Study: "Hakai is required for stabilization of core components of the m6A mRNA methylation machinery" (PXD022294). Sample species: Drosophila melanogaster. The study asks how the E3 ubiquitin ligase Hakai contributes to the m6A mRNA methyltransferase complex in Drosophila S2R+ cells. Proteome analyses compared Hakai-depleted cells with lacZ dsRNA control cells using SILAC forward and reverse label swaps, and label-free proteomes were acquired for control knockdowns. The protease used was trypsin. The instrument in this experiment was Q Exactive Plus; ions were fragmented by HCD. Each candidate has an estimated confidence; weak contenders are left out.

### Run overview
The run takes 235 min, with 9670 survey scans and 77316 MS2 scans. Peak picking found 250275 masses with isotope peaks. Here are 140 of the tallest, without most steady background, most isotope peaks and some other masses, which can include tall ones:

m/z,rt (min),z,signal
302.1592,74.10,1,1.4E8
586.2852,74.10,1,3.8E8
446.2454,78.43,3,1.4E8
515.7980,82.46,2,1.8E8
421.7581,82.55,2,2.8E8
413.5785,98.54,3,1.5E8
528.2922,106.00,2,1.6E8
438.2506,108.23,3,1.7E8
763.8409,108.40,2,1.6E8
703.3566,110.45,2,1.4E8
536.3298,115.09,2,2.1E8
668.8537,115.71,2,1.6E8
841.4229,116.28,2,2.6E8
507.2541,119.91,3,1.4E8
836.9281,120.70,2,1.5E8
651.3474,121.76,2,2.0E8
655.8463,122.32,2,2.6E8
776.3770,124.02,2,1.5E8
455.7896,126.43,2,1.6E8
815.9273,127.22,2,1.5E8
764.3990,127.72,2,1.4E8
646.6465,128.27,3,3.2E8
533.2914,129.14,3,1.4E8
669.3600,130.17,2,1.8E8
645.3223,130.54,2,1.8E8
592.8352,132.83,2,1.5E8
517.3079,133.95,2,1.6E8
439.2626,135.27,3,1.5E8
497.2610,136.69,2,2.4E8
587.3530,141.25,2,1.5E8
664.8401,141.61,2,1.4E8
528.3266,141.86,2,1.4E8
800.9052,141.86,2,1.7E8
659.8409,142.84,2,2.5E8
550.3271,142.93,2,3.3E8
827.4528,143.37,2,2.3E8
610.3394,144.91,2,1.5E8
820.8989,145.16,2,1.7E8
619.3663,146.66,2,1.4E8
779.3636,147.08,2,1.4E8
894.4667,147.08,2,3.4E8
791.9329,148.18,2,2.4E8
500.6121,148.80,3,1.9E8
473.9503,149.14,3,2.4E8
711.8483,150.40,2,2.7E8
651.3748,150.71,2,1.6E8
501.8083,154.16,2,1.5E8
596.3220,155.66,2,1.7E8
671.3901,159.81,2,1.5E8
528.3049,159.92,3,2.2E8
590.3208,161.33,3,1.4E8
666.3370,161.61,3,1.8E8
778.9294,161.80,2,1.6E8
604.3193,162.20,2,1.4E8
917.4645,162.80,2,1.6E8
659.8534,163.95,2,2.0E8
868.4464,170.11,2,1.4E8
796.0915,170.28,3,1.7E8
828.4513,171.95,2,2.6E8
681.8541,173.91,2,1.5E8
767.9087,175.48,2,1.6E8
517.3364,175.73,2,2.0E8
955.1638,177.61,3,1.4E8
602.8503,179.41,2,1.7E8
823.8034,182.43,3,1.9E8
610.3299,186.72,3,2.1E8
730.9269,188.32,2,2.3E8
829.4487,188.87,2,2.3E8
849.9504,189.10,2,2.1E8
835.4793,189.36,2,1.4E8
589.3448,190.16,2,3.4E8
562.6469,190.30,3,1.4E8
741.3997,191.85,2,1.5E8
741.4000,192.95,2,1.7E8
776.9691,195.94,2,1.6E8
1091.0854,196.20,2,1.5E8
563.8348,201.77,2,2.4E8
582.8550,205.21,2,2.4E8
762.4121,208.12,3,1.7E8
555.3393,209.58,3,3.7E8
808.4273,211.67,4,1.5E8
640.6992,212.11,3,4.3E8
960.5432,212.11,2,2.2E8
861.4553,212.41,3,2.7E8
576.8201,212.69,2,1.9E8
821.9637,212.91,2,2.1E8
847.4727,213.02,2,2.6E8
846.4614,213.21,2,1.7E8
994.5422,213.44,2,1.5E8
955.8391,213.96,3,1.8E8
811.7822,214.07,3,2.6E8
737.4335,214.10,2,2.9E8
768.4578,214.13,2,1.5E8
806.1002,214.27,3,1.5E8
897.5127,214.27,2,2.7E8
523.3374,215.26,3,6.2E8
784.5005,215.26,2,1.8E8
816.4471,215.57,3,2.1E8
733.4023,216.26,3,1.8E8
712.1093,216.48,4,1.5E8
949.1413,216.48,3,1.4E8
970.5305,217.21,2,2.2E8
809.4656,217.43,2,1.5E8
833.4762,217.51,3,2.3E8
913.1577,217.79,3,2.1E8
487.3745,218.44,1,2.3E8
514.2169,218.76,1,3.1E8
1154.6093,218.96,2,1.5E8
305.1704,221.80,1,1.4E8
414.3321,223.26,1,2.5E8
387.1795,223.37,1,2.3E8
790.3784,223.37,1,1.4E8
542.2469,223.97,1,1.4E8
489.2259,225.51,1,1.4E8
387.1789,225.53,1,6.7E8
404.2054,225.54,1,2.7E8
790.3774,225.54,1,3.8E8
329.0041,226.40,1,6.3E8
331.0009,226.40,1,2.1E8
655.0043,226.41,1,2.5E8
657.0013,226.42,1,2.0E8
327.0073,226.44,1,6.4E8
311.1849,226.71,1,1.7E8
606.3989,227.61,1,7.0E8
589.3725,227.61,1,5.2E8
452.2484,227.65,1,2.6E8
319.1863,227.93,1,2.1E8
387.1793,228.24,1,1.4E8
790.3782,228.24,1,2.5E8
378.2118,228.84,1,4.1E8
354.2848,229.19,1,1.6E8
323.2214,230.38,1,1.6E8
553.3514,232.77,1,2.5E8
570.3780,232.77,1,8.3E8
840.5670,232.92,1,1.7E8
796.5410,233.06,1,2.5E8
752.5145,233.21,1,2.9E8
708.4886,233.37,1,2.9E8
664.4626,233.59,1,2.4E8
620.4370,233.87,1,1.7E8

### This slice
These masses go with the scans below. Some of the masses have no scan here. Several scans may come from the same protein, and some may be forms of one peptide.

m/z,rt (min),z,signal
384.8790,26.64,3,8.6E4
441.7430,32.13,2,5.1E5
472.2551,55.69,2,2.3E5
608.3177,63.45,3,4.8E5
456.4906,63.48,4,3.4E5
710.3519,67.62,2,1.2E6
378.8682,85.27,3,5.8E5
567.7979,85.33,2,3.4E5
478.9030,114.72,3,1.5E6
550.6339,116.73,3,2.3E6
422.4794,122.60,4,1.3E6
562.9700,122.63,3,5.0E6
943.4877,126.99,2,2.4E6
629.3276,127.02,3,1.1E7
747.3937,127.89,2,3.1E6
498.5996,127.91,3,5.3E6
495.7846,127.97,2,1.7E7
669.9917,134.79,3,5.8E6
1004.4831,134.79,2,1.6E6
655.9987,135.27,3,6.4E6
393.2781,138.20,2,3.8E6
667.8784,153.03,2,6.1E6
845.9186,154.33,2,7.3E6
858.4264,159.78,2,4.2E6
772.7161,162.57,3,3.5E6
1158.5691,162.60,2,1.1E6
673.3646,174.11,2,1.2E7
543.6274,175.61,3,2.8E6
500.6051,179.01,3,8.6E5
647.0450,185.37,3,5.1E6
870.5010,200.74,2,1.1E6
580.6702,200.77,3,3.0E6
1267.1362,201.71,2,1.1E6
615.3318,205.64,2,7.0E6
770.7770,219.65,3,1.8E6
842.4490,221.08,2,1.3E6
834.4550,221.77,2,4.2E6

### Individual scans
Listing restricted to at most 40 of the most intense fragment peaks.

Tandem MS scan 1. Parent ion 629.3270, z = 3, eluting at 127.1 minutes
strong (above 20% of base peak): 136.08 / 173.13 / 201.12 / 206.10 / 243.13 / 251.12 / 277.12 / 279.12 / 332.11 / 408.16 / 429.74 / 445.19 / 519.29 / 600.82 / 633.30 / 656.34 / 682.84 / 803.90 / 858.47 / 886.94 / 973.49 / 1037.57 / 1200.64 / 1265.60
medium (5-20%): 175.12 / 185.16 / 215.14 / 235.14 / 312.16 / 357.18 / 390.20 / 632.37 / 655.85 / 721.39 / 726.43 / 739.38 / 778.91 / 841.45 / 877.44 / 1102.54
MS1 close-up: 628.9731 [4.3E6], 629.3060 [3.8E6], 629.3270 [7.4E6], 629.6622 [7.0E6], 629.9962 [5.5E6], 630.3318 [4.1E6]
Hits:
1. ISEDIQYPVDHTSIIR (0.99)
Protein: LD34181p (SA1, Q9VM62)
Peaks accounted for: {"175.12": "y_1", "726.43": "y_6", "841.45": "y_7", "1037.57": "y_9", "519.29": "y_9++", "1200.64": "y_10", "600.82": "y_10++", "721.39": "y_12++", "778.91": "y_13++", "886.94": "y_15++", "201.12": "b_2", "445.19": "b_4", "655.85": "y_11-H2O++", "656.34": "y_11-NH3++", "312.16": "b_3-H2O", "173.13": "a_2", "332.11": "SED internal", "357.18": "DIQ internal", "136.08": "Y immonium"}
Likely interfering peptide: MFEIVYEDPETQQKK (3+), giving b_2 279.12, y_5 632.37, y_7 858.47, y_8 973.49, y_9 1102.54, y_10 1265.60

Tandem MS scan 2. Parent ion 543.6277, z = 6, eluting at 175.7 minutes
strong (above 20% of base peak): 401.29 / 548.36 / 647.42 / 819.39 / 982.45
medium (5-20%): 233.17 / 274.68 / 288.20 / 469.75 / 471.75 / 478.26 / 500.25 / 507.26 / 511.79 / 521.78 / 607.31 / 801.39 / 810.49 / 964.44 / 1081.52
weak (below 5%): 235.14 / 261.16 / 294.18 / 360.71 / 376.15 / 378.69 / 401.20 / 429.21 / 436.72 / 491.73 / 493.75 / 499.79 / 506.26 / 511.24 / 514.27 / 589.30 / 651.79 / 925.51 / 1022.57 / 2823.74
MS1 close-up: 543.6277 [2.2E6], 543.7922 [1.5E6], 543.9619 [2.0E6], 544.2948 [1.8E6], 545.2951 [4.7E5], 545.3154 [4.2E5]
Hits: unassigned

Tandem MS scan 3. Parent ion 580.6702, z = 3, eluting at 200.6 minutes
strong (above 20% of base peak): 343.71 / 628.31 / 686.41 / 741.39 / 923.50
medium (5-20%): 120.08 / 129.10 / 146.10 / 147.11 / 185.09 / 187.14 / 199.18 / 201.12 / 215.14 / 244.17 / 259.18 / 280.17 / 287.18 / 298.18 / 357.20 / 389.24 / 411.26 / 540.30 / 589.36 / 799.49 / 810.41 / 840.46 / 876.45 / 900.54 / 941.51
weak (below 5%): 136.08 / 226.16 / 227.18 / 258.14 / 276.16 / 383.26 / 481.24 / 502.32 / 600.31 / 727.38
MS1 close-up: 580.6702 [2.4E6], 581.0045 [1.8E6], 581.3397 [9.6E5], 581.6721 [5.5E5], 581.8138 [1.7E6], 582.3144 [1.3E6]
Hits:
1. LTEHFIVTLPSLLEK (0.99)
Protein: LD34181p (SA1, Q9VM62)
Peaks accounted for: {"147.11": "y_1", "276.16": "y_2", "389.24": "y_3", "502.32": "y_4", "589.36": "y_5", "686.41": "y_6", "343.71": "y_6++", "799.49": "y_7", "900.54": "y_8", "215.14": "b_2", "481.24": "b_4", "628.31": "b_5", "741.39": "b_6", "840.46": "b_7", "941.51": "b_8", "129.10": "y_1-H2O", "258.14": "y_2-H2O", "923.50": "b_8-H2O", "187.14": "a_2", "600.31": "a_5", "185.09": "PS internal", "199.18": "LL-CO internal", "201.12": "VT internal", "227.18": "LL internal", "280.17": "LPS-H2O internal", "298.18": "LPS internal", "411.26": "VTLP internal", "540.30": "PSLLE internal", "120.08": "F immonium"}

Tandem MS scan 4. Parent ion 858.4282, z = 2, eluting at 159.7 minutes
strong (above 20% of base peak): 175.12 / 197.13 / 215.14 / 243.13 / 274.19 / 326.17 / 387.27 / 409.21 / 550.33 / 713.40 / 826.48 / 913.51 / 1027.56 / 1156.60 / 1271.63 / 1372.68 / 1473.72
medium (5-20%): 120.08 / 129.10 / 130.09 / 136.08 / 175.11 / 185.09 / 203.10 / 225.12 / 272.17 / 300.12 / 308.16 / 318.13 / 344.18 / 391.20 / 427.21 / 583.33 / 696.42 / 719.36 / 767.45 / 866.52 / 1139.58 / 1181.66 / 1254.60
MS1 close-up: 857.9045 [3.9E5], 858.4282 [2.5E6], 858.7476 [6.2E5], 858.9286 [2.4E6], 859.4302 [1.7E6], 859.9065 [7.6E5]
Hits:
1. EITTDENSLYYIVR (0.99)
Protein: LD34181p (SA1, Q9VM62)
Peaks accounted for: {"175.12": "y_1", "274.19": "y_2", "387.27": "y_3", "550.33": "y_4", "713.40": "y_5", "826.48": "y_6", "913.51": "y_7", "1027.56": "y_8", "1156.60": "y_9", "1271.63": "y_10", "1372.68": "y_11", "1473.72": "y_12", "243.13": "b_2", "344.18": "b_3", "1139.58": "y_9-NH3", "1254.60": "y_10-NH3", "225.12": "b_2-H2O", "326.17": "b_3-H2O", "427.21": "b_4-H2O", "215.14": "a_2", "175.11": "TT-CO internal", "185.09": "TT-H2O internal", "203.10": "TT internal", "300.12": "TTD-H2O internal", "318.13": "TTD internal", "136.08": "Y immonium"}

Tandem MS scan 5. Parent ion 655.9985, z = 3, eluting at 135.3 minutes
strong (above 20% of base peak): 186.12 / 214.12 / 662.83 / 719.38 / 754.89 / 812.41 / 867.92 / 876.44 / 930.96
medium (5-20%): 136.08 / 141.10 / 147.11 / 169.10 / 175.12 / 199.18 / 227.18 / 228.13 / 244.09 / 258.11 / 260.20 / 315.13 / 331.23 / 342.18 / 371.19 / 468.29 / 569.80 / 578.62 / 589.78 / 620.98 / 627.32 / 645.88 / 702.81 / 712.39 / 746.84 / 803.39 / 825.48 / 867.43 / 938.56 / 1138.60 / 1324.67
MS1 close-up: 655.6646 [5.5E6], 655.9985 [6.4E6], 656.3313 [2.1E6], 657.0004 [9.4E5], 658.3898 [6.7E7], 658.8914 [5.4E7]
Hits: unidentified

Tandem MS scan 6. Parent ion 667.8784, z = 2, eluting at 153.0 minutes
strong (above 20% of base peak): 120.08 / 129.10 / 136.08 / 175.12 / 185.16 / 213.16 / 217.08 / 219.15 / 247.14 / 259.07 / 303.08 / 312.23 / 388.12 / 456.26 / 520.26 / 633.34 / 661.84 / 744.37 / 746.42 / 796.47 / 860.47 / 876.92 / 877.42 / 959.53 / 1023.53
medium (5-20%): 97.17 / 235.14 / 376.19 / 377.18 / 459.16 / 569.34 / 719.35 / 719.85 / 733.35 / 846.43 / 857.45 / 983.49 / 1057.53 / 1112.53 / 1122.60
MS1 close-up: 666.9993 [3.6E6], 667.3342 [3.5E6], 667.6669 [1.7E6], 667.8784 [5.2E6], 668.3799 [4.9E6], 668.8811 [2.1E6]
Hits:
1. LVVYNIIPTM[Oxidation]R (0.99)
Protein: LD34181p (SA1, Q9VM62)
Peaks accounted for: {"175.12": "y_1", "520.26": "y_4", "633.34": "y_5", "746.42": "y_6", "860.47": "y_7", "1023.53": "y_8", "1122.60": "y_9", "213.16": "b_2", "312.23": "b_3", "456.26": "y_4-CH4SO", "569.34": "y_5-CH4SO", "796.47": "y_7-CH4SO", "959.53": "y_8-CH4SO", "185.16": "a_2", "377.18": "VYN internal", "136.08": "Y immonium"}
Likely interfering peptide: VFSEVDPIEHIEIDNSR (3+), giving b_2 247.14, y_3 376.19, y_6 733.35, y_7 846.43, y_8 983.49, y_9 1112.53

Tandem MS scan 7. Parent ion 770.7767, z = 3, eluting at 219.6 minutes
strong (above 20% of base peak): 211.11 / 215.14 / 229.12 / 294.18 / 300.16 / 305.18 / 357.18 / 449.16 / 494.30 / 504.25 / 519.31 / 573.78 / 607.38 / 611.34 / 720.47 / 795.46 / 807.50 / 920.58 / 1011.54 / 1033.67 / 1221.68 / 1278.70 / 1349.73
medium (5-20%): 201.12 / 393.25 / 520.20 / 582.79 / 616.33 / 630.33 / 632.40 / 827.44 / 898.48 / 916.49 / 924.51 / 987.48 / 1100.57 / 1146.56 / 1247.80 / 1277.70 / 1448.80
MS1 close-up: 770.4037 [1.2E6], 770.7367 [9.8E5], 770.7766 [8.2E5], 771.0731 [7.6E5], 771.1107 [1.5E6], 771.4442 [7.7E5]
Hits:
1. EINKVNFAM[Oxidation]TLLLSLITVFK (0.99)
Protein: LD34181p (SA1, Q9VM62)
Peaks accounted for: {"294.18": "y_2", "393.25": "y_3", "494.30": "y_4", "607.38": "y_5", "720.47": "y_6", "807.50": "y_7", "920.58": "y_8", "1033.67": "y_9", "1247.80": "y_11", "357.18": "b_3", "916.49": "b_8", "582.79": "b_10++", "827.44": "b_7-H2O", "898.48": "b_8-H2O", "1100.57": "b_10-CH4SO", "1146.56": "b_10-H2O", "573.78": "b_10-H2O++", "630.33": "b_11-H2O++", "215.14": "a_2", "201.12": "LS internal"}

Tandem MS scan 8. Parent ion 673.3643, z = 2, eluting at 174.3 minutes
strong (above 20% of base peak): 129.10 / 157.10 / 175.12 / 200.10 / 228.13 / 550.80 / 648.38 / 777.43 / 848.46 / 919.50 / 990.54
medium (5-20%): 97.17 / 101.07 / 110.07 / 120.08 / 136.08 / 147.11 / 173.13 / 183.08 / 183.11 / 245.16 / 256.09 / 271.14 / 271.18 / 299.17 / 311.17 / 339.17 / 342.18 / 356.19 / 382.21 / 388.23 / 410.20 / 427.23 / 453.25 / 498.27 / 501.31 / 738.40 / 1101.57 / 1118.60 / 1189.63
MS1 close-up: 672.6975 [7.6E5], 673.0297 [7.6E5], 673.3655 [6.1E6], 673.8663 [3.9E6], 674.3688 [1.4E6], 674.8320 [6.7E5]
Hits:
1. GVAQAAAEFLNVR (0.99)
Protein: LD34181p (SA1, Q9VM62)
Peaks accounted for: {"175.12": "y_1", "388.23": "y_3", "501.31": "y_4", "648.38": "y_5", "777.43": "y_6", "848.46": "y_7", "919.50": "y_8", "990.54": "y_9", "1118.60": "y_10", "1189.63": "y_11", "157.10": "b_2", "228.13": "b_3", "356.19": "b_4", "427.23": "b_5", "498.27": "b_6", "1101.57": "y_10-NH3", "550.80": "y_10-H2O++", "339.17": "b_4-NH3", "410.20": "b_5-NH3", "129.10": "a_2", "200.10": "AQ internal", "271.14": "AQA internal", "299.17": "VAQ internal", "342.18": "AQAA internal", "101.07": "Q immonium", "120.08": "F immonium"}

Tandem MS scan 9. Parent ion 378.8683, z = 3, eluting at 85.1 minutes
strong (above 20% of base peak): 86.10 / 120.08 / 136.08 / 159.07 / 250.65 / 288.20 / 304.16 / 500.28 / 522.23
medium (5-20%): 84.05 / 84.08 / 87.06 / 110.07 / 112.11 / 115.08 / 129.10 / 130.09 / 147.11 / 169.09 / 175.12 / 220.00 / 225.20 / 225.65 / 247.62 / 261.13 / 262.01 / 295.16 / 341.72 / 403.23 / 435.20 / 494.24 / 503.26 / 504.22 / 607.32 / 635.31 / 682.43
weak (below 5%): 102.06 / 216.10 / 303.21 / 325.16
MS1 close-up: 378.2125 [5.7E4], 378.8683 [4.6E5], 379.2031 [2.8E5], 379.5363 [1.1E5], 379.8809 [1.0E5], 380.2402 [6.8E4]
Hits:
1. YRDSLPDIR (0.99)
Protein: LD34181p (SA1, Q9VM62)
Peaks accounted for: {"175.12": "y_1", "288.20": "y_2", "403.23": "y_3", "500.28": "y_4", "250.65": "y_4++", "435.20": "b_3", "522.23": "b_4", "635.31": "b_5", "504.22": "b_4-H2O", "494.24": "a_4", "607.32": "a_5", "86.10": "L/I immonium", "136.08": "Y immonium"}

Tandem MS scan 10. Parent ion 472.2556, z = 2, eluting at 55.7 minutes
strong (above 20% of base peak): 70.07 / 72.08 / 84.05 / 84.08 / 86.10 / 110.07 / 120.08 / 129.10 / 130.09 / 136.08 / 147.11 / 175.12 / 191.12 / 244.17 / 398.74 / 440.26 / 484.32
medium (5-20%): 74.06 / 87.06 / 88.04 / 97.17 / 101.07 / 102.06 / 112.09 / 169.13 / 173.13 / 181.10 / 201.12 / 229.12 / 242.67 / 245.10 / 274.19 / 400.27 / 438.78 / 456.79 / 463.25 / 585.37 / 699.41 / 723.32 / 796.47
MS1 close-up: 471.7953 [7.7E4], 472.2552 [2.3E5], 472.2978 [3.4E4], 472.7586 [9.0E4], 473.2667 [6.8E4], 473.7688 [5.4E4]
Hits:
1. M[Oxidation]PNTPLVR (0.99)
Protein: LD34181p (SA1, Q9VM62)
Peaks accounted for: {"175.12": "y_1", "274.19": "y_2", "484.32": "y_4", "242.67": "y_4++", "585.37": "y_5", "699.41": "y_6", "796.47": "y_7", "398.74": "y_7++", "245.10": "b_2", "181.10": "b_2-CH4SO", "440.26": "parent-CH4SO++", "463.25": "parent-H2O++", "70.07": "P immonium", "72.08": "V immonium", "74.06": "T immonium", "86.10": "L/I immonium", "87.06": "N immonium", "112.09": "R-NH3 immonium"}

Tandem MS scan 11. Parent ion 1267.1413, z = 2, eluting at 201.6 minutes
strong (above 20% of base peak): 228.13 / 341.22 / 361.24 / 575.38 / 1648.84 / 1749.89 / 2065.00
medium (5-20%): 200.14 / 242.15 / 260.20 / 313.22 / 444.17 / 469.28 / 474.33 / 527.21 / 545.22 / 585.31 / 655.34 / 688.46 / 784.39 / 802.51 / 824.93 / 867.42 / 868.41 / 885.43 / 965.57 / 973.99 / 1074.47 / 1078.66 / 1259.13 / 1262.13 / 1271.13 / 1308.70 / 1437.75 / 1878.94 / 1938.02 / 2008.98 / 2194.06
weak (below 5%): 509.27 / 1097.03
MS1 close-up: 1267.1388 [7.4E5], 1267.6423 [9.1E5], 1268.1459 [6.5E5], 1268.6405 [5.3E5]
Hits:
1. NLIQGEETPNEDDIYNITITLK (0.99)
Protein: LD34181p (SA1, Q9VM62)
Peaks accounted for: {"260.20": "y_2", "361.24": "y_3", "474.33": "y_4", "575.38": "y_5", "688.46": "y_6", "802.51": "y_7", "965.57": "y_8", "1078.66": "y_9", "1308.70": "y_11", "1437.75": "y_12", "1648.84": "y_14", "824.93": "y_14++", "1749.89": "y_15", "1878.94": "y_16", "2065.00": "y_18", "1097.03": "y_19++", "228.13": "b_2", "341.22": "b_3", "469.28": "b_4", "655.34": "b_6", "784.39": "b_7", "885.43": "b_8", "509.27": "b_5-NH3", "867.42": "b_8-H2O", "868.41": "b_8-NH3", "200.14": "a_2", "313.22": "a_3", "242.15": "IQ internal", "444.17": "QGEE internal"}

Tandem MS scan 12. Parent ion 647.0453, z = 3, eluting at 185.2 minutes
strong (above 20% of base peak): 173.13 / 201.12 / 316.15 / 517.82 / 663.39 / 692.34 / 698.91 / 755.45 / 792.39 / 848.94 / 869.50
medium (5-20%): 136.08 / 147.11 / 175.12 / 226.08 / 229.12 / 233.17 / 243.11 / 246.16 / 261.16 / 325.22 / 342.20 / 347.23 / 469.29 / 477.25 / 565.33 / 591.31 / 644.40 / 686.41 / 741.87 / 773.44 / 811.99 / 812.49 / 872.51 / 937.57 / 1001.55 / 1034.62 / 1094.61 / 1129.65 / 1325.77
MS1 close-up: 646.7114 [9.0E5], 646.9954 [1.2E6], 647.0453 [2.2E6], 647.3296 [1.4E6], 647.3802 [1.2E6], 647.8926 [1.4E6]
Hits:
1. TVDILAPVKEVEPSLSIK via the M+1 peak (0.90)
Protein: Titin (clone 1.14, B7Z0I8)
Peaks accounted for: {"147.11": "y_1", "347.23": "y_3", "644.40": "y_6", "773.44": "y_7", "872.51": "y_8", "1001.55": "y_9", "1129.65": "y_10", "565.33": "y_10++", "1325.77": "y_12", "663.39": "y_12++", "698.91": "y_13++", "755.45": "y_14++", "811.99": "y_15++", "869.50": "y_16++", "201.12": "b_2", "316.15": "b_3", "937.57": "b_9", "469.29": "b_9++", "173.13": "a_2", "229.12": "DI internal", "325.22": "PVK internal", "342.20": "DIL internal", "812.49": "y_15++ iso1"}

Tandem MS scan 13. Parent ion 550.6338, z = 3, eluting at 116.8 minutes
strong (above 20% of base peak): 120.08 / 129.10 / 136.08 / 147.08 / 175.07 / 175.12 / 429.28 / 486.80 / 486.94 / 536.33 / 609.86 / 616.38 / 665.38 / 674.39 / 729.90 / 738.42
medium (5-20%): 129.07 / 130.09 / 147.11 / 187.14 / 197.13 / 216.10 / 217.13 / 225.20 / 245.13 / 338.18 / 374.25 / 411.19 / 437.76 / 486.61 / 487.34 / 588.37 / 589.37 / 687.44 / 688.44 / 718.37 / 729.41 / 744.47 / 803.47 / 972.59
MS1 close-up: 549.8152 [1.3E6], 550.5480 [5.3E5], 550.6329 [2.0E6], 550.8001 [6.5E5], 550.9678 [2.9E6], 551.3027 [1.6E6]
Hits:
1. SSQEFVDLKELAKR (0.99)
Protein: LD34181p (SA1, Q9VM62)
Peaks accounted for: {"175.12": "y_1", "374.25": "y_3", "487.34": "y_4", "616.38": "y_5", "744.47": "y_6", "429.28": "y_7++", "972.59": "y_8", "486.80": "y_8++", "536.33": "y_9++", "609.86": "y_10++", "674.39": "y_11++", "738.42": "y_12++", "175.07": "b_2", "665.38": "y_11-H2O++", "729.41": "y_12-H2O++", "729.90": "y_12-NH3++", "147.08": "a_2", "216.10": "SQ internal", "120.08": "F immonium"}

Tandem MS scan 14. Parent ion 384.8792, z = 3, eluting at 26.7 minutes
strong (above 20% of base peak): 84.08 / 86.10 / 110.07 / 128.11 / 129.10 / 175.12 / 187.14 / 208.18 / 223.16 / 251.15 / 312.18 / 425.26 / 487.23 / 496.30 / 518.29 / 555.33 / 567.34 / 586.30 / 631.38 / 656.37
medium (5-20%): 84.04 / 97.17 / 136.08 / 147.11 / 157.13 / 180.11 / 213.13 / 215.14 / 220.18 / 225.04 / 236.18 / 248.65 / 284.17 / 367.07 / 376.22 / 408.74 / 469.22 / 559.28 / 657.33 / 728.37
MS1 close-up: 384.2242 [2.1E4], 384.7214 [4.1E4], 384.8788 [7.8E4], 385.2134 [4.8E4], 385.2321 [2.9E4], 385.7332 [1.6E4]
Hits:
1. NRESVAAIHR (0.99)
Protein: LD34181p (SA1, Q9VM62)
Peaks accounted for: {"175.12": "y_1", "312.18": "y_2", "425.26": "y_3", "213.13": "y_3++", "496.30": "y_4", "248.65": "y_4++", "567.34": "y_5", "284.17": "y_5++", "487.23": "b_4", "586.30": "b_5", "657.33": "b_6", "728.37": "b_7", "469.22": "b_4-H2O", "223.16": "IH-CO internal", "251.15": "IH internal", "84.04": "E-H2O immonium", "86.10": "L/I immonium", "110.07": "H immonium"}

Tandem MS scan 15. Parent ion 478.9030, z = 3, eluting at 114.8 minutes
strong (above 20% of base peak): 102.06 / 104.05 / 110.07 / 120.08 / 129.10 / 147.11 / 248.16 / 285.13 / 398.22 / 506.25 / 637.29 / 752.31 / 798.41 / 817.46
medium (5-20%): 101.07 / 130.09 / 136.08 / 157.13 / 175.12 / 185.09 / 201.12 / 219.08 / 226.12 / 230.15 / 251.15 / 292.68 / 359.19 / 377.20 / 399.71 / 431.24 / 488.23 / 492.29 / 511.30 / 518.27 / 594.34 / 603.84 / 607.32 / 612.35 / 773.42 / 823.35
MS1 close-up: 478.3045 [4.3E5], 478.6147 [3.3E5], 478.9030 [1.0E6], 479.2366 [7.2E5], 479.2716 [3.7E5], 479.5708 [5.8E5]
Hits:
1. LFHLTADMEETK (0.99)
Protein: LD34181p (SA1, Q9VM62)
Peaks accounted for: {"147.11": "y_1", "248.16": "y_2", "377.20": "y_3", "506.25": "y_4", "637.29": "y_5", "752.31": "y_6", "823.35": "y_7", "398.22": "b_3", "511.30": "b_4", "612.35": "b_5", "798.41": "b_7", "399.71": "b_7++", "129.10": "y_1-H2O", "130.09": "y_1-NH3", "230.15": "y_2-H2O", "359.19": "y_3-H2O", "488.23": "y_4-H2O", "594.34": "b_5-H2O", "251.15": "HL internal", "285.13": "FH internal", "102.06": "E immonium", "104.05": "M immonium", "110.07": "H immonium", "120.08": "F immonium"}

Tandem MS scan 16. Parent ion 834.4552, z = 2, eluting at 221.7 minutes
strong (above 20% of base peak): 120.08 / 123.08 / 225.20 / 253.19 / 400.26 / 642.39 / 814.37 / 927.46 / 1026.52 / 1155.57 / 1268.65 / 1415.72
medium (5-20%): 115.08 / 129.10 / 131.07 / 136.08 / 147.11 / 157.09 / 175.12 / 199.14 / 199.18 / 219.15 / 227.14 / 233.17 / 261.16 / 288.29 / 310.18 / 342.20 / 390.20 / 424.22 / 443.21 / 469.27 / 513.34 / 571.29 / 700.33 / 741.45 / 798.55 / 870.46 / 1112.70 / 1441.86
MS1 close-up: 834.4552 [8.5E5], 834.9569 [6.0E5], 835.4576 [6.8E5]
Hits:
1. [Delta:H(2)C(2)]-LLFLEVLNEFNYK (0.85)
2. none of these (0.15)
Protein: LD34181p (SA1, Q9VM62)
Peaks accounted for: {"147.11": "y_1", "310.18": "y_2", "424.22": "y_3", "571.29": "y_4", "700.33": "y_5", "814.37": "y_6", "927.46": "y_7", "1026.52": "y_8", "1155.57": "y_9", "1268.65": "y_10", "1415.72": "y_11", "253.19": "b_2", "400.26": "b_3", "513.34": "b_4", "642.39": "b_5", "741.45": "b_6", "129.10": "y_1-H2O", "225.20": "a_2", "233.17": "LF-CO internal", "261.16": "LF internal", "342.20": "LEV internal", "390.20": "FLE internal", "120.08": "F immonium", "136.08": "Y immonium"}

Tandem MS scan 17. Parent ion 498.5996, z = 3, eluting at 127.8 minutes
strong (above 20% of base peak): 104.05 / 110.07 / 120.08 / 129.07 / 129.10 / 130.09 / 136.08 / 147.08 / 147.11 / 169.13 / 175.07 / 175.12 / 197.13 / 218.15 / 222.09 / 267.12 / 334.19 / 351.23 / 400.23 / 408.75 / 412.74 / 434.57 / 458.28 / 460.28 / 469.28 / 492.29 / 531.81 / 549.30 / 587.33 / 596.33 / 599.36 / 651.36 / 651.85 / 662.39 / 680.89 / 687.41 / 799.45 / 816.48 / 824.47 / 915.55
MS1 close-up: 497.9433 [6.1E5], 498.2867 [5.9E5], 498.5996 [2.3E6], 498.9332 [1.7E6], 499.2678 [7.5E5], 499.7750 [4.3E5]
Against scan 13, this peptide measures about 156.10 Da lighter. Shared peaks include that scan's b_2. Moved by the same mass, divided by the ion's charge: that scan's y_3 to 218.15 (y_2 here), y_5 to 460.28 (y_4 here), y_7++ to 351.23 (y_6++ here), y_8 to 816.48 (y_7 here), y_8++ to 408.75 (y_7++ here).
Hits:
1. SSQEFVDLKELAK (0.99)
Protein: LD34181p (SA1, Q9VM62)
Peaks accounted for: {"147.11": "y_1", "218.15": "y_2", "460.28": "y_4", "351.23": "y_6++", "816.48": "y_7", "408.75": "y_7++", "915.55": "y_8", "458.28": "y_8++", "531.81": "y_9++", "596.33": "y_10++", "175.07": "b_2", "129.10": "y_1-H2O", "130.09": "y_1-NH3", "587.33": "y_10-H2O++", "651.36": "y_11-H2O++", "651.85": "y_11-NH3++", "147.08": "a_2", "120.08": "F immonium"}

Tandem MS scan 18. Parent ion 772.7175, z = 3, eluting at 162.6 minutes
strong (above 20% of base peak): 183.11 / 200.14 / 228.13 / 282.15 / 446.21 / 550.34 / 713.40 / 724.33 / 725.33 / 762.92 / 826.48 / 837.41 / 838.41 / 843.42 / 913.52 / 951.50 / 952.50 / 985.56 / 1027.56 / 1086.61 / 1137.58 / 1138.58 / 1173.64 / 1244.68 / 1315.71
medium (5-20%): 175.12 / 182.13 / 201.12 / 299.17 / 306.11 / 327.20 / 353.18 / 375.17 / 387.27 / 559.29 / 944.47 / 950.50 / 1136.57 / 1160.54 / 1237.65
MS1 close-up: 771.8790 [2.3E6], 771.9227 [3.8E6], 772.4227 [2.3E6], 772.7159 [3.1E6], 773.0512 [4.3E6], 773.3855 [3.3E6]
Relative to scan 4, the neutral mass is about 600.29 Da heavier. Recurring here: scan 4's y_1, y_3, y_4, y_5, y_6, y_7 and y_8. Moved by the same mass: scan 4's b_2 to 843.42 (b_7 here), b_3 to 944.47 (b_8 here).
Hits:
1. IDSEREITTDENSLYYIVR (0.98)
Protein: LD34181p (SA1, Q9VM62)
Peaks accounted for: {"175.12": "y_1", "387.27": "y_3", "550.34": "y_4", "713.40": "y_5", "826.48": "y_6", "913.52": "y_7", "1027.56": "y_8", "843.42": "b_7", "944.47": "b_8", "1160.54": "b_10", "1138.58": "y_9-H2O", "201.12": "a_2"}

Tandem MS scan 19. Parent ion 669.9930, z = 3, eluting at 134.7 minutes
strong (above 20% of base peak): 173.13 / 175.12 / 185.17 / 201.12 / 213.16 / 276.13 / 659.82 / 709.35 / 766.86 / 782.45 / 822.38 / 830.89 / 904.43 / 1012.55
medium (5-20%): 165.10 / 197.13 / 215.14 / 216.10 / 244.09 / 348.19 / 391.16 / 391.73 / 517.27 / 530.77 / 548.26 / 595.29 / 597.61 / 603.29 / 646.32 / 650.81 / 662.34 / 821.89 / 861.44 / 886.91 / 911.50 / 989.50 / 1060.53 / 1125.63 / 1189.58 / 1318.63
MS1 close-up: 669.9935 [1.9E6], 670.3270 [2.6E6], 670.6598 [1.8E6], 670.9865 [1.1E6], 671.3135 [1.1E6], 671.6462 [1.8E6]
Hits:
1. SLFQDVEEAQSKENIDR (0.99)
Protein: LD34181p (SA1, Q9VM62)
Peaks accounted for: {"175.12": "y_1", "517.27": "y_4", "646.32": "y_5", "861.44": "y_7", "989.50": "y_8", "1060.53": "y_9", "530.77": "y_9++", "1189.58": "y_10", "595.29": "y_10++", "1318.63": "y_11", "659.82": "y_11++", "709.35": "y_12++", "766.86": "y_13++", "830.89": "y_14++", "904.43": "y_15++", "603.29": "y_15+++", "201.12": "b_2", "348.19": "b_3", "650.81": "y_11-H2O++", "821.89": "y_14-H2O++", "822.38": "y_14-NH3++", "173.13": "a_2", "216.10": "QS internal", "244.09": "QD internal", "276.13": "FQ internal", "391.16": "FQD internal"}

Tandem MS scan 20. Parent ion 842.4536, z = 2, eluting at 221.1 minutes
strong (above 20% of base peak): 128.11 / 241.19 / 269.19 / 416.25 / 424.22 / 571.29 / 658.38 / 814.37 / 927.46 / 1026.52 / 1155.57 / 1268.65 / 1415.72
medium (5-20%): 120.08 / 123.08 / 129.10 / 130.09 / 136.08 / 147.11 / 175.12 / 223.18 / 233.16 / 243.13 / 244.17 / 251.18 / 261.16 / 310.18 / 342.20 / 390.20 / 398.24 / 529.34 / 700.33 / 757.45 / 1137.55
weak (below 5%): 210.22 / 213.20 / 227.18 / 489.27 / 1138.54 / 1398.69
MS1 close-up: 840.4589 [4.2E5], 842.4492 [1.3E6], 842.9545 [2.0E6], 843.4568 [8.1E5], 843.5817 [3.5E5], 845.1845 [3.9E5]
Against scan 16, this peptide measures about 16.00 Da heavier. Shared peaks include that scan's y_4, y_5, y_6, y_7, y_8, y_9, y_10 and y_11. Shifted by that mass: that scan's b_2 to 269.19, b_3 to 416.25, b_4 to 529.34, b_5 to 658.38, b_6 to 757.45.
Hits:
1. [Acetyl]-LLFLEVLNEFNYK (0.85)
2. none of these (0.15)
Protein: LD34181p (SA1, Q9VM62)
Peaks accounted for: {"147.11": "y_1", "310.18": "y_2", "424.22": "y_3", "571.29": "y_4", "700.33": "y_5", "814.37": "y_6", "927.46": "y_7", "1026.52": "y_8", "1155.57": "y_9", "1268.65": "y_10", "1415.72": "y_11", "269.19": "b_2", "416.25": "b_3", "529.34": "b_4", "658.38": "b_5", "757.45": "b_6", "129.10": "y_1-H2O", "130.09": "y_1-NH3", "1137.55": "y_9-H2O", "1138.54": "y_9-NH3", "1398.69": "y_11-NH3", "251.18": "b_2-H2O", "398.24": "b_3-H2O", "128.11": "a_1", "241.19": "a_2", "233.16": "LF-CO internal", "243.13": "LE internal", "261.16": "LF internal", "342.20": "LEV internal", "390.20": "FLE internal", "489.27": "FLEV internal", "120.08": "F immonium", "136.08": "Y immonium"}

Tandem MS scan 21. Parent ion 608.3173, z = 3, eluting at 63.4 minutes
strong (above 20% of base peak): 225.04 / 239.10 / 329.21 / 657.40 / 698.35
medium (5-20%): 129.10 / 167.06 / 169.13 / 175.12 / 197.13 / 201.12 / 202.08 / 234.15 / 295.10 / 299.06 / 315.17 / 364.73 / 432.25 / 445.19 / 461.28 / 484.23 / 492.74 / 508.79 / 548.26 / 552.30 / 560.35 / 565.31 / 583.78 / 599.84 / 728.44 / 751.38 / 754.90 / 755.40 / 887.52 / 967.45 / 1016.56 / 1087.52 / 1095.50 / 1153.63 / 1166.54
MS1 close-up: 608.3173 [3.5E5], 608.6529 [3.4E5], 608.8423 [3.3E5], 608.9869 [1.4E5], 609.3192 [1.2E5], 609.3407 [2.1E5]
Hits:
1. NSLLHGETDQAPVASKR (0.99)
Protein: LD34181p (SA1, Q9VM62)
Peaks accounted for: {"175.12": "y_1", "461.28": "y_4", "560.35": "y_5", "657.40": "y_6", "329.21": "y_6++", "728.44": "y_7", "364.73": "y_7++", "698.35": "y_13++", "754.90": "y_14++", "202.08": "b_2", "315.17": "b_3", "565.31": "b_5", "751.38": "b_7", "967.45": "b_9", "484.23": "b_9++", "1095.50": "b_10", "548.26": "b_10++", "1166.54": "b_11", "583.78": "b_11++", "169.13": "PV-CO internal", "197.13": "PV internal", "201.12": "SL internal", "755.40": "y_14++ iso1"}

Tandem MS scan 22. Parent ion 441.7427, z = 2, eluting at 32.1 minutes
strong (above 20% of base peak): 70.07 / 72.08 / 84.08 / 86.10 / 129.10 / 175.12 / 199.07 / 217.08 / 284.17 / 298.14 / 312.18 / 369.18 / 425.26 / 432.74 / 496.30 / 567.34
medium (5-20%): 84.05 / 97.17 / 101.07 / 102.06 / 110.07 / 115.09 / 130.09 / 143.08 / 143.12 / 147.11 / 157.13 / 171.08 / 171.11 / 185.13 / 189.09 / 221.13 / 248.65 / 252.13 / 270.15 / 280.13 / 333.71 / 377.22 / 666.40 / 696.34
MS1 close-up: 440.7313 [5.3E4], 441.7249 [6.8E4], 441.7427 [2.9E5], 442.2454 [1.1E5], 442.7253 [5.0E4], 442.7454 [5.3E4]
Compared with scan 14, this peptide measures about 270.14 Da lighter. The peaks in common include scan 14's y_1, y_2, y_3, y_4, y_4++, y_5 and y_5++. Shifted by that mass: scan 14's b_4 to 217.08 (b_2 here).
Hits:
1. ESVAAIHR (0.99)
Protein: LD34181p (SA1, Q9VM62)
Peaks accounted for: {"175.12": "y_1", "312.18": "y_2", "425.26": "y_3", "496.30": "y_4", "248.65": "y_4++", "567.34": "y_5", "284.17": "y_5++", "666.40": "y_6", "333.71": "y_6++", "377.22": "y_7++", "217.08": "b_2", "199.07": "b_2-H2O", "298.14": "b_3-H2O", "369.18": "b_4-H2O", "102.06": "a_1", "189.09": "a_2", "432.74": "parent-H2O++", "115.09": "AA-CO internal", "143.08": "AA internal", "143.12": "VA-CO internal", "157.13": "AI-CO internal", "171.11": "VA internal", "185.13": "AI internal", "72.08": "V immonium", "84.05": "E-H2O immonium", "86.10": "L/I immonium", "110.07": "H immonium"}

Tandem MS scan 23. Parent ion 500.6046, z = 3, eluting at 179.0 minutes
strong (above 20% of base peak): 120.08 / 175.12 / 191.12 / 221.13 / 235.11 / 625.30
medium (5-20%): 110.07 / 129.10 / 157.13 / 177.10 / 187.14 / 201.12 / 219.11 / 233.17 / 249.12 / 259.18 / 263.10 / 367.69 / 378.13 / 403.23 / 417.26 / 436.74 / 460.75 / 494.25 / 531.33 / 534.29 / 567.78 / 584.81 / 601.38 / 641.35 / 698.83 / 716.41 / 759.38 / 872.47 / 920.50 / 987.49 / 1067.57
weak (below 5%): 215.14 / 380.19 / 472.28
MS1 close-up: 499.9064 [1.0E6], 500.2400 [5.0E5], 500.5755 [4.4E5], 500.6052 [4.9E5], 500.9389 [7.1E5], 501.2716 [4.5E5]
Hits:
1. FALTFGFDAIKNR (0.99)
Protein: LD34181p (SA1, Q9VM62)
Peaks accounted for: {"175.12": "y_1", "417.26": "y_3", "601.38": "y_5", "716.41": "y_6", "920.50": "y_8", "460.75": "y_8++", "1067.57": "y_9", "534.29": "y_9++", "584.81": "y_10++", "641.35": "y_11++", "219.11": "b_2", "191.12": "a_2", "187.14": "LT-CO internal", "215.14": "LT internal", "221.13": "TF-CO internal", "235.11": "FD-CO internal", "249.12": "TF internal", "263.10": "FD internal", "120.08": "F immonium"}

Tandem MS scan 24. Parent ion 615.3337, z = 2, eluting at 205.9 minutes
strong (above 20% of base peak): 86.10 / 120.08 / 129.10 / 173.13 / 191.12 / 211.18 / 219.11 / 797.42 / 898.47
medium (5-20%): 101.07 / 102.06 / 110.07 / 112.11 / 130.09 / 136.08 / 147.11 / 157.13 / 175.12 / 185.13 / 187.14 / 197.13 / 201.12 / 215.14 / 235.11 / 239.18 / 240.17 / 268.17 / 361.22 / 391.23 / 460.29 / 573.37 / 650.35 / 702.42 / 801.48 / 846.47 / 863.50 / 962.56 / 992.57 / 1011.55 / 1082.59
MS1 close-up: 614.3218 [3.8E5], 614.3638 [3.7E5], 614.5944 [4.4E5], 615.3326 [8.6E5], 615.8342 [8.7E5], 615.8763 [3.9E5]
Compared with scan 23, the neutral mass is about 270.14 Da lighter. The peaks in common include scan 23's b_2. Moved by the same mass: that scan's y_3 to 147.11 (y_1 here), y_8 to 650.35 (y_6 here), y_9 to 797.42 (y_7 here).
Hits:
1. FALTFGFDAIK (0.99)
Protein: LD34181p (SA1, Q9VM62)
Peaks accounted for: {"147.11": "y_1", "650.35": "y_6", "797.42": "y_7", "898.47": "y_8", "1011.55": "y_9", "1082.59": "y_10", "219.11": "b_2", "129.10": "y_1-H2O", "130.09": "y_1-NH3", "191.12": "a_2", "157.13": "AL-CO internal", "185.13": "AL internal", "187.14": "LT-CO internal", "197.13": "LT-H2O internal", "215.14": "LT internal", "86.10": "L/I immonium", "120.08": "F immonium"}

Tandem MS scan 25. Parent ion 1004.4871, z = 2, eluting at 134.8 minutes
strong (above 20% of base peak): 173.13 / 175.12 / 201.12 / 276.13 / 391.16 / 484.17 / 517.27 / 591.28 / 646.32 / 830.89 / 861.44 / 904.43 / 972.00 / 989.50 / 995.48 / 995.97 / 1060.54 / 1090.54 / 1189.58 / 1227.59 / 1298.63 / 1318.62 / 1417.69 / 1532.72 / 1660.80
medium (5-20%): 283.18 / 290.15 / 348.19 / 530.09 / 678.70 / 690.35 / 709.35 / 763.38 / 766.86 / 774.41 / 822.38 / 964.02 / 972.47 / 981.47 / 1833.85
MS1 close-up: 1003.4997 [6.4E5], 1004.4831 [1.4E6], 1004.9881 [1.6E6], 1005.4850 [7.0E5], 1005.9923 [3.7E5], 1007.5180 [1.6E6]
The same neutral mass as scan 19, at another charge and at about the same time. Recurring here: that scan's y_8, y_9, y_10, y_11, y_12++, y_13++, y_14++ and y_15++.
Hits:
1. SLFQDVEEAQSKENIDR (0.99)
Protein: LD34181p (SA1, Q9VM62)
Peaks accounted for: {"175.12": "y_1", "290.15": "y_2", "517.27": "y_4", "646.32": "y_5", "774.41": "y_6", "861.44": "y_7", "989.50": "y_8", "1060.54": "y_9", "1189.58": "y_10", "1318.62": "y_11", "1417.69": "y_12", "709.35": "y_12++", "1532.72": "y_13", "766.86": "y_13++", "830.89": "y_14++", "904.43": "y_15++", "201.12": "b_2", "348.19": "b_3", "591.28": "b_5", "690.35": "b_6", "1833.85": "b_16", "972.47": "y_8-NH3", "822.38": "y_14-NH3++", "173.13": "a_2", "995.48": "parent-H2O++", "995.97": "parent-NH3++", "276.13": "FQ internal", "391.16": "FQD internal"}

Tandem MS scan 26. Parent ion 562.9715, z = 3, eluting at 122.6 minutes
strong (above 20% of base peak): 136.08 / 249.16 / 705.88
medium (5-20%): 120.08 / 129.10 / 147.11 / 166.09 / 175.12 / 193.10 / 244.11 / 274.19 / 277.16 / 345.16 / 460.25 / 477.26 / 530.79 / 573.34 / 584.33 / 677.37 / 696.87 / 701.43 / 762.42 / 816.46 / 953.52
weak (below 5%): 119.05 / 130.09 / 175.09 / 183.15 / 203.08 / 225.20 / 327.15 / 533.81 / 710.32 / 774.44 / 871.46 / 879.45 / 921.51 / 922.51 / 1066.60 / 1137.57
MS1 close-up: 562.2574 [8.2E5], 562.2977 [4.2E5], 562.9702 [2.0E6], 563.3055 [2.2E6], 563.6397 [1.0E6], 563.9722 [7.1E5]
Hits:
1. YIGWTLHDKIGEVR (0.99)
Protein: LD34181p (SA1, Q9VM62)
Peaks accounted for: {"175.12": "y_1", "274.19": "y_2", "460.25": "y_4", "573.34": "y_5", "701.43": "y_6", "816.46": "y_7", "953.52": "y_8", "477.26": "y_8++", "1066.60": "y_9", "533.81": "y_9++", "584.33": "y_10++", "677.37": "y_11++", "705.88": "y_12++", "762.42": "y_13++", "277.16": "b_2", "696.87": "y_12-H2O++", "249.16": "a_2", "244.11": "GW internal", "327.15": "GWT-H2O internal", "345.16": "GWT internal", "136.08": "Y immonium"}

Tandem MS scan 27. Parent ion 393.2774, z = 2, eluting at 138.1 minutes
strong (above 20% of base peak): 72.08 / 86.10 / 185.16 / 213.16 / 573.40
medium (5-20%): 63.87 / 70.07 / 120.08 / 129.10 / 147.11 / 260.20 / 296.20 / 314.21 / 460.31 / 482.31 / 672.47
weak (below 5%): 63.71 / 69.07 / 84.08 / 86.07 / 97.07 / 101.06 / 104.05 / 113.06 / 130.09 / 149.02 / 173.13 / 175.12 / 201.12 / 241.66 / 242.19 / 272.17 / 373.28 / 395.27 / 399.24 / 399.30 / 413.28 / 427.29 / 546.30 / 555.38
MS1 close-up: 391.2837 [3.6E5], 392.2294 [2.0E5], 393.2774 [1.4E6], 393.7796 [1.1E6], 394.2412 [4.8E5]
Hits:
1. LVISILK (0.98)
Protein: LD34181p (SA1, Q9VM62)
Peaks accounted for: {"147.11": "y_1", "260.20": "y_2", "373.28": "y_3", "460.31": "y_4", "573.40": "y_5", "672.47": "y_6", "213.16": "b_2", "413.28": "b_4", "129.10": "y_1-H2O", "130.09": "y_1-NH3", "242.19": "y_2-H2O", "555.38": "y_5-H2O", "395.27": "b_4-H2O", "185.16": "a_2", "173.13": "IS-CO internal", "201.12": "IS internal", "296.20": "ISI-H2O internal", "314.21": "ISI internal", "427.29": "ISIL internal", "72.08": "V immonium", "84.08": "K-NH3 immonium", "86.10": "L/I immonium"}

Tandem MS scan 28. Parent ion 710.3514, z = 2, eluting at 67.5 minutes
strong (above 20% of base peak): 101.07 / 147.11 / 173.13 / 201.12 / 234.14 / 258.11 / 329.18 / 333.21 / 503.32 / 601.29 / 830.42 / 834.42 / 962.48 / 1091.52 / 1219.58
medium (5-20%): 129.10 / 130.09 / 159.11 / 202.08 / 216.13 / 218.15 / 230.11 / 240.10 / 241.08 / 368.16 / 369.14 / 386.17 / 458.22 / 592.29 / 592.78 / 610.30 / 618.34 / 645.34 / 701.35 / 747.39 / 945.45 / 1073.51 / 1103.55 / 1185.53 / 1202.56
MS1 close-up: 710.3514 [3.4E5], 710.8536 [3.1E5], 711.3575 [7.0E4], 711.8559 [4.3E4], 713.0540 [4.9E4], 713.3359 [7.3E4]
Hits:
1. SLQEQSEDGIVSK (0.99)
Protein: LD34181p (SA1, Q9VM62)
Peaks accounted for: {"147.11": "y_1", "234.14": "y_2", "333.21": "y_3", "503.32": "y_5", "618.34": "y_6", "747.39": "y_7", "834.42": "y_8", "962.48": "y_9", "1091.52": "y_10", "1219.58": "y_11", "610.30": "y_11++", "201.12": "b_2", "329.18": "b_3", "458.22": "b_4", "129.10": "y_1-H2O", "130.09": "y_1-NH3", "216.13": "y_2-H2O", "945.45": "y_9-NH3", "1073.51": "y_10-H2O", "1202.56": "y_11-NH3", "601.29": "y_11-H2O++", "173.13": "a_2", "701.35": "parent-H2O++", "230.11": "QE-CO internal", "240.10": "QE-H2O internal", "258.11": "QE internal", "368.16": "QEQ-H2O internal", "386.17": "QEQ internal", "101.07": "Q immonium"}

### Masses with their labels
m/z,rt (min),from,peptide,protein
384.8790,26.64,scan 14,NRESVAAIHR,SA1
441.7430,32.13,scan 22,ESVAAIHR,SA1
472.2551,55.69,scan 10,M[Oxidation]PNTPLVR,SA1
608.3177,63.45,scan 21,NSLLHGETDQAPVASKR,SA1
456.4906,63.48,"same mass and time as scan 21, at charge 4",NSLLHGETDQAPVASKR,SA1
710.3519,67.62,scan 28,SLQEQSEDGIVSK,SA1
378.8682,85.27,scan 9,YRDSLPDIR,SA1
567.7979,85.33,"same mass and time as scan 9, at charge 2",YRDSLPDIR,SA1
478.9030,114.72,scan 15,LFHLTADMEETK,SA1
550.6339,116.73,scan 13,SSQEFVDLKELAKR,SA1
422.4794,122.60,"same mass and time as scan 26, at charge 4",YIGWTLHDKIGEVR,SA1
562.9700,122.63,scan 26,YIGWTLHDKIGEVR,SA1
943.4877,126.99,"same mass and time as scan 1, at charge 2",ISEDIQYPVDHTSIIR,SA1
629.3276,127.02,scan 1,ISEDIQYPVDHTSIIR,SA1
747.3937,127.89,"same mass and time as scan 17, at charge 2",SSQEFVDLKELAK,SA1
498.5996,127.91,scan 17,SSQEFVDLKELAK,SA1
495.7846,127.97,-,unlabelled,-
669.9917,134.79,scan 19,SLFQDVEEAQSKENIDR,SA1
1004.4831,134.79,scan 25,SLFQDVEEAQSKENIDR,SA1
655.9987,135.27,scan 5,unlabelled,-
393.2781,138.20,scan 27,LVISILK,SA1
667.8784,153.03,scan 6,LVVYNIIPTM[Oxidation]R,SA1
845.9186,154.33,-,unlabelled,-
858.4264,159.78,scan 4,EITTDENSLYYIVR,SA1
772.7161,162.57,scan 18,IDSEREITTDENSLYYIVR,SA1
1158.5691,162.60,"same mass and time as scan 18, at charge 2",IDSEREITTDENSLYYIVR,SA1
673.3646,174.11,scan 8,GVAQAAAEFLNVR,SA1
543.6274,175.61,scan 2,unlabelled,-
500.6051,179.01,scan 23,FALTFGFDAIKNR,SA1
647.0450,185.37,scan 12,TVDILAPVKEVEPSLSIK via the M+1 peak,clone 1.14
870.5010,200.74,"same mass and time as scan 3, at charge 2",LTEHFIVTLPSLLEK,SA1
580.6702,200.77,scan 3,LTEHFIVTLPSLLEK,SA1
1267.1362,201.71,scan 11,NLIQGEETPNEDDIYNITITLK,SA1
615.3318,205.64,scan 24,FALTFGFDAIK,SA1
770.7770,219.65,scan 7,EINKVNFAM[Oxidation]TLLLSLITVFK,SA1
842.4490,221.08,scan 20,[Acetyl]-LLFLEVLNEFNYK,SA1
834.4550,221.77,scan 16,[Delta:H(2)C(2)]-LLFLEVLNEFNYK,SA1

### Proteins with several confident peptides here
- Scans 1, 3, 4, 6, 7, 8, 9, 10, 11, 13, 14, 15, 16, 17, 18, 19, 20, 21, 22, 23, 24, 25, 26, 27 and 28: 23 peptides of LD34181p (SA1, Q9VM62). These scans cover residues 104-122, 164-179, 330-338, 364-377, 426-432, 456-480, 488-495, 596-610, 707-728, 747-763, 907-917, 945-1012, 1033-1045 and 1082-1098 of its 1127 residues.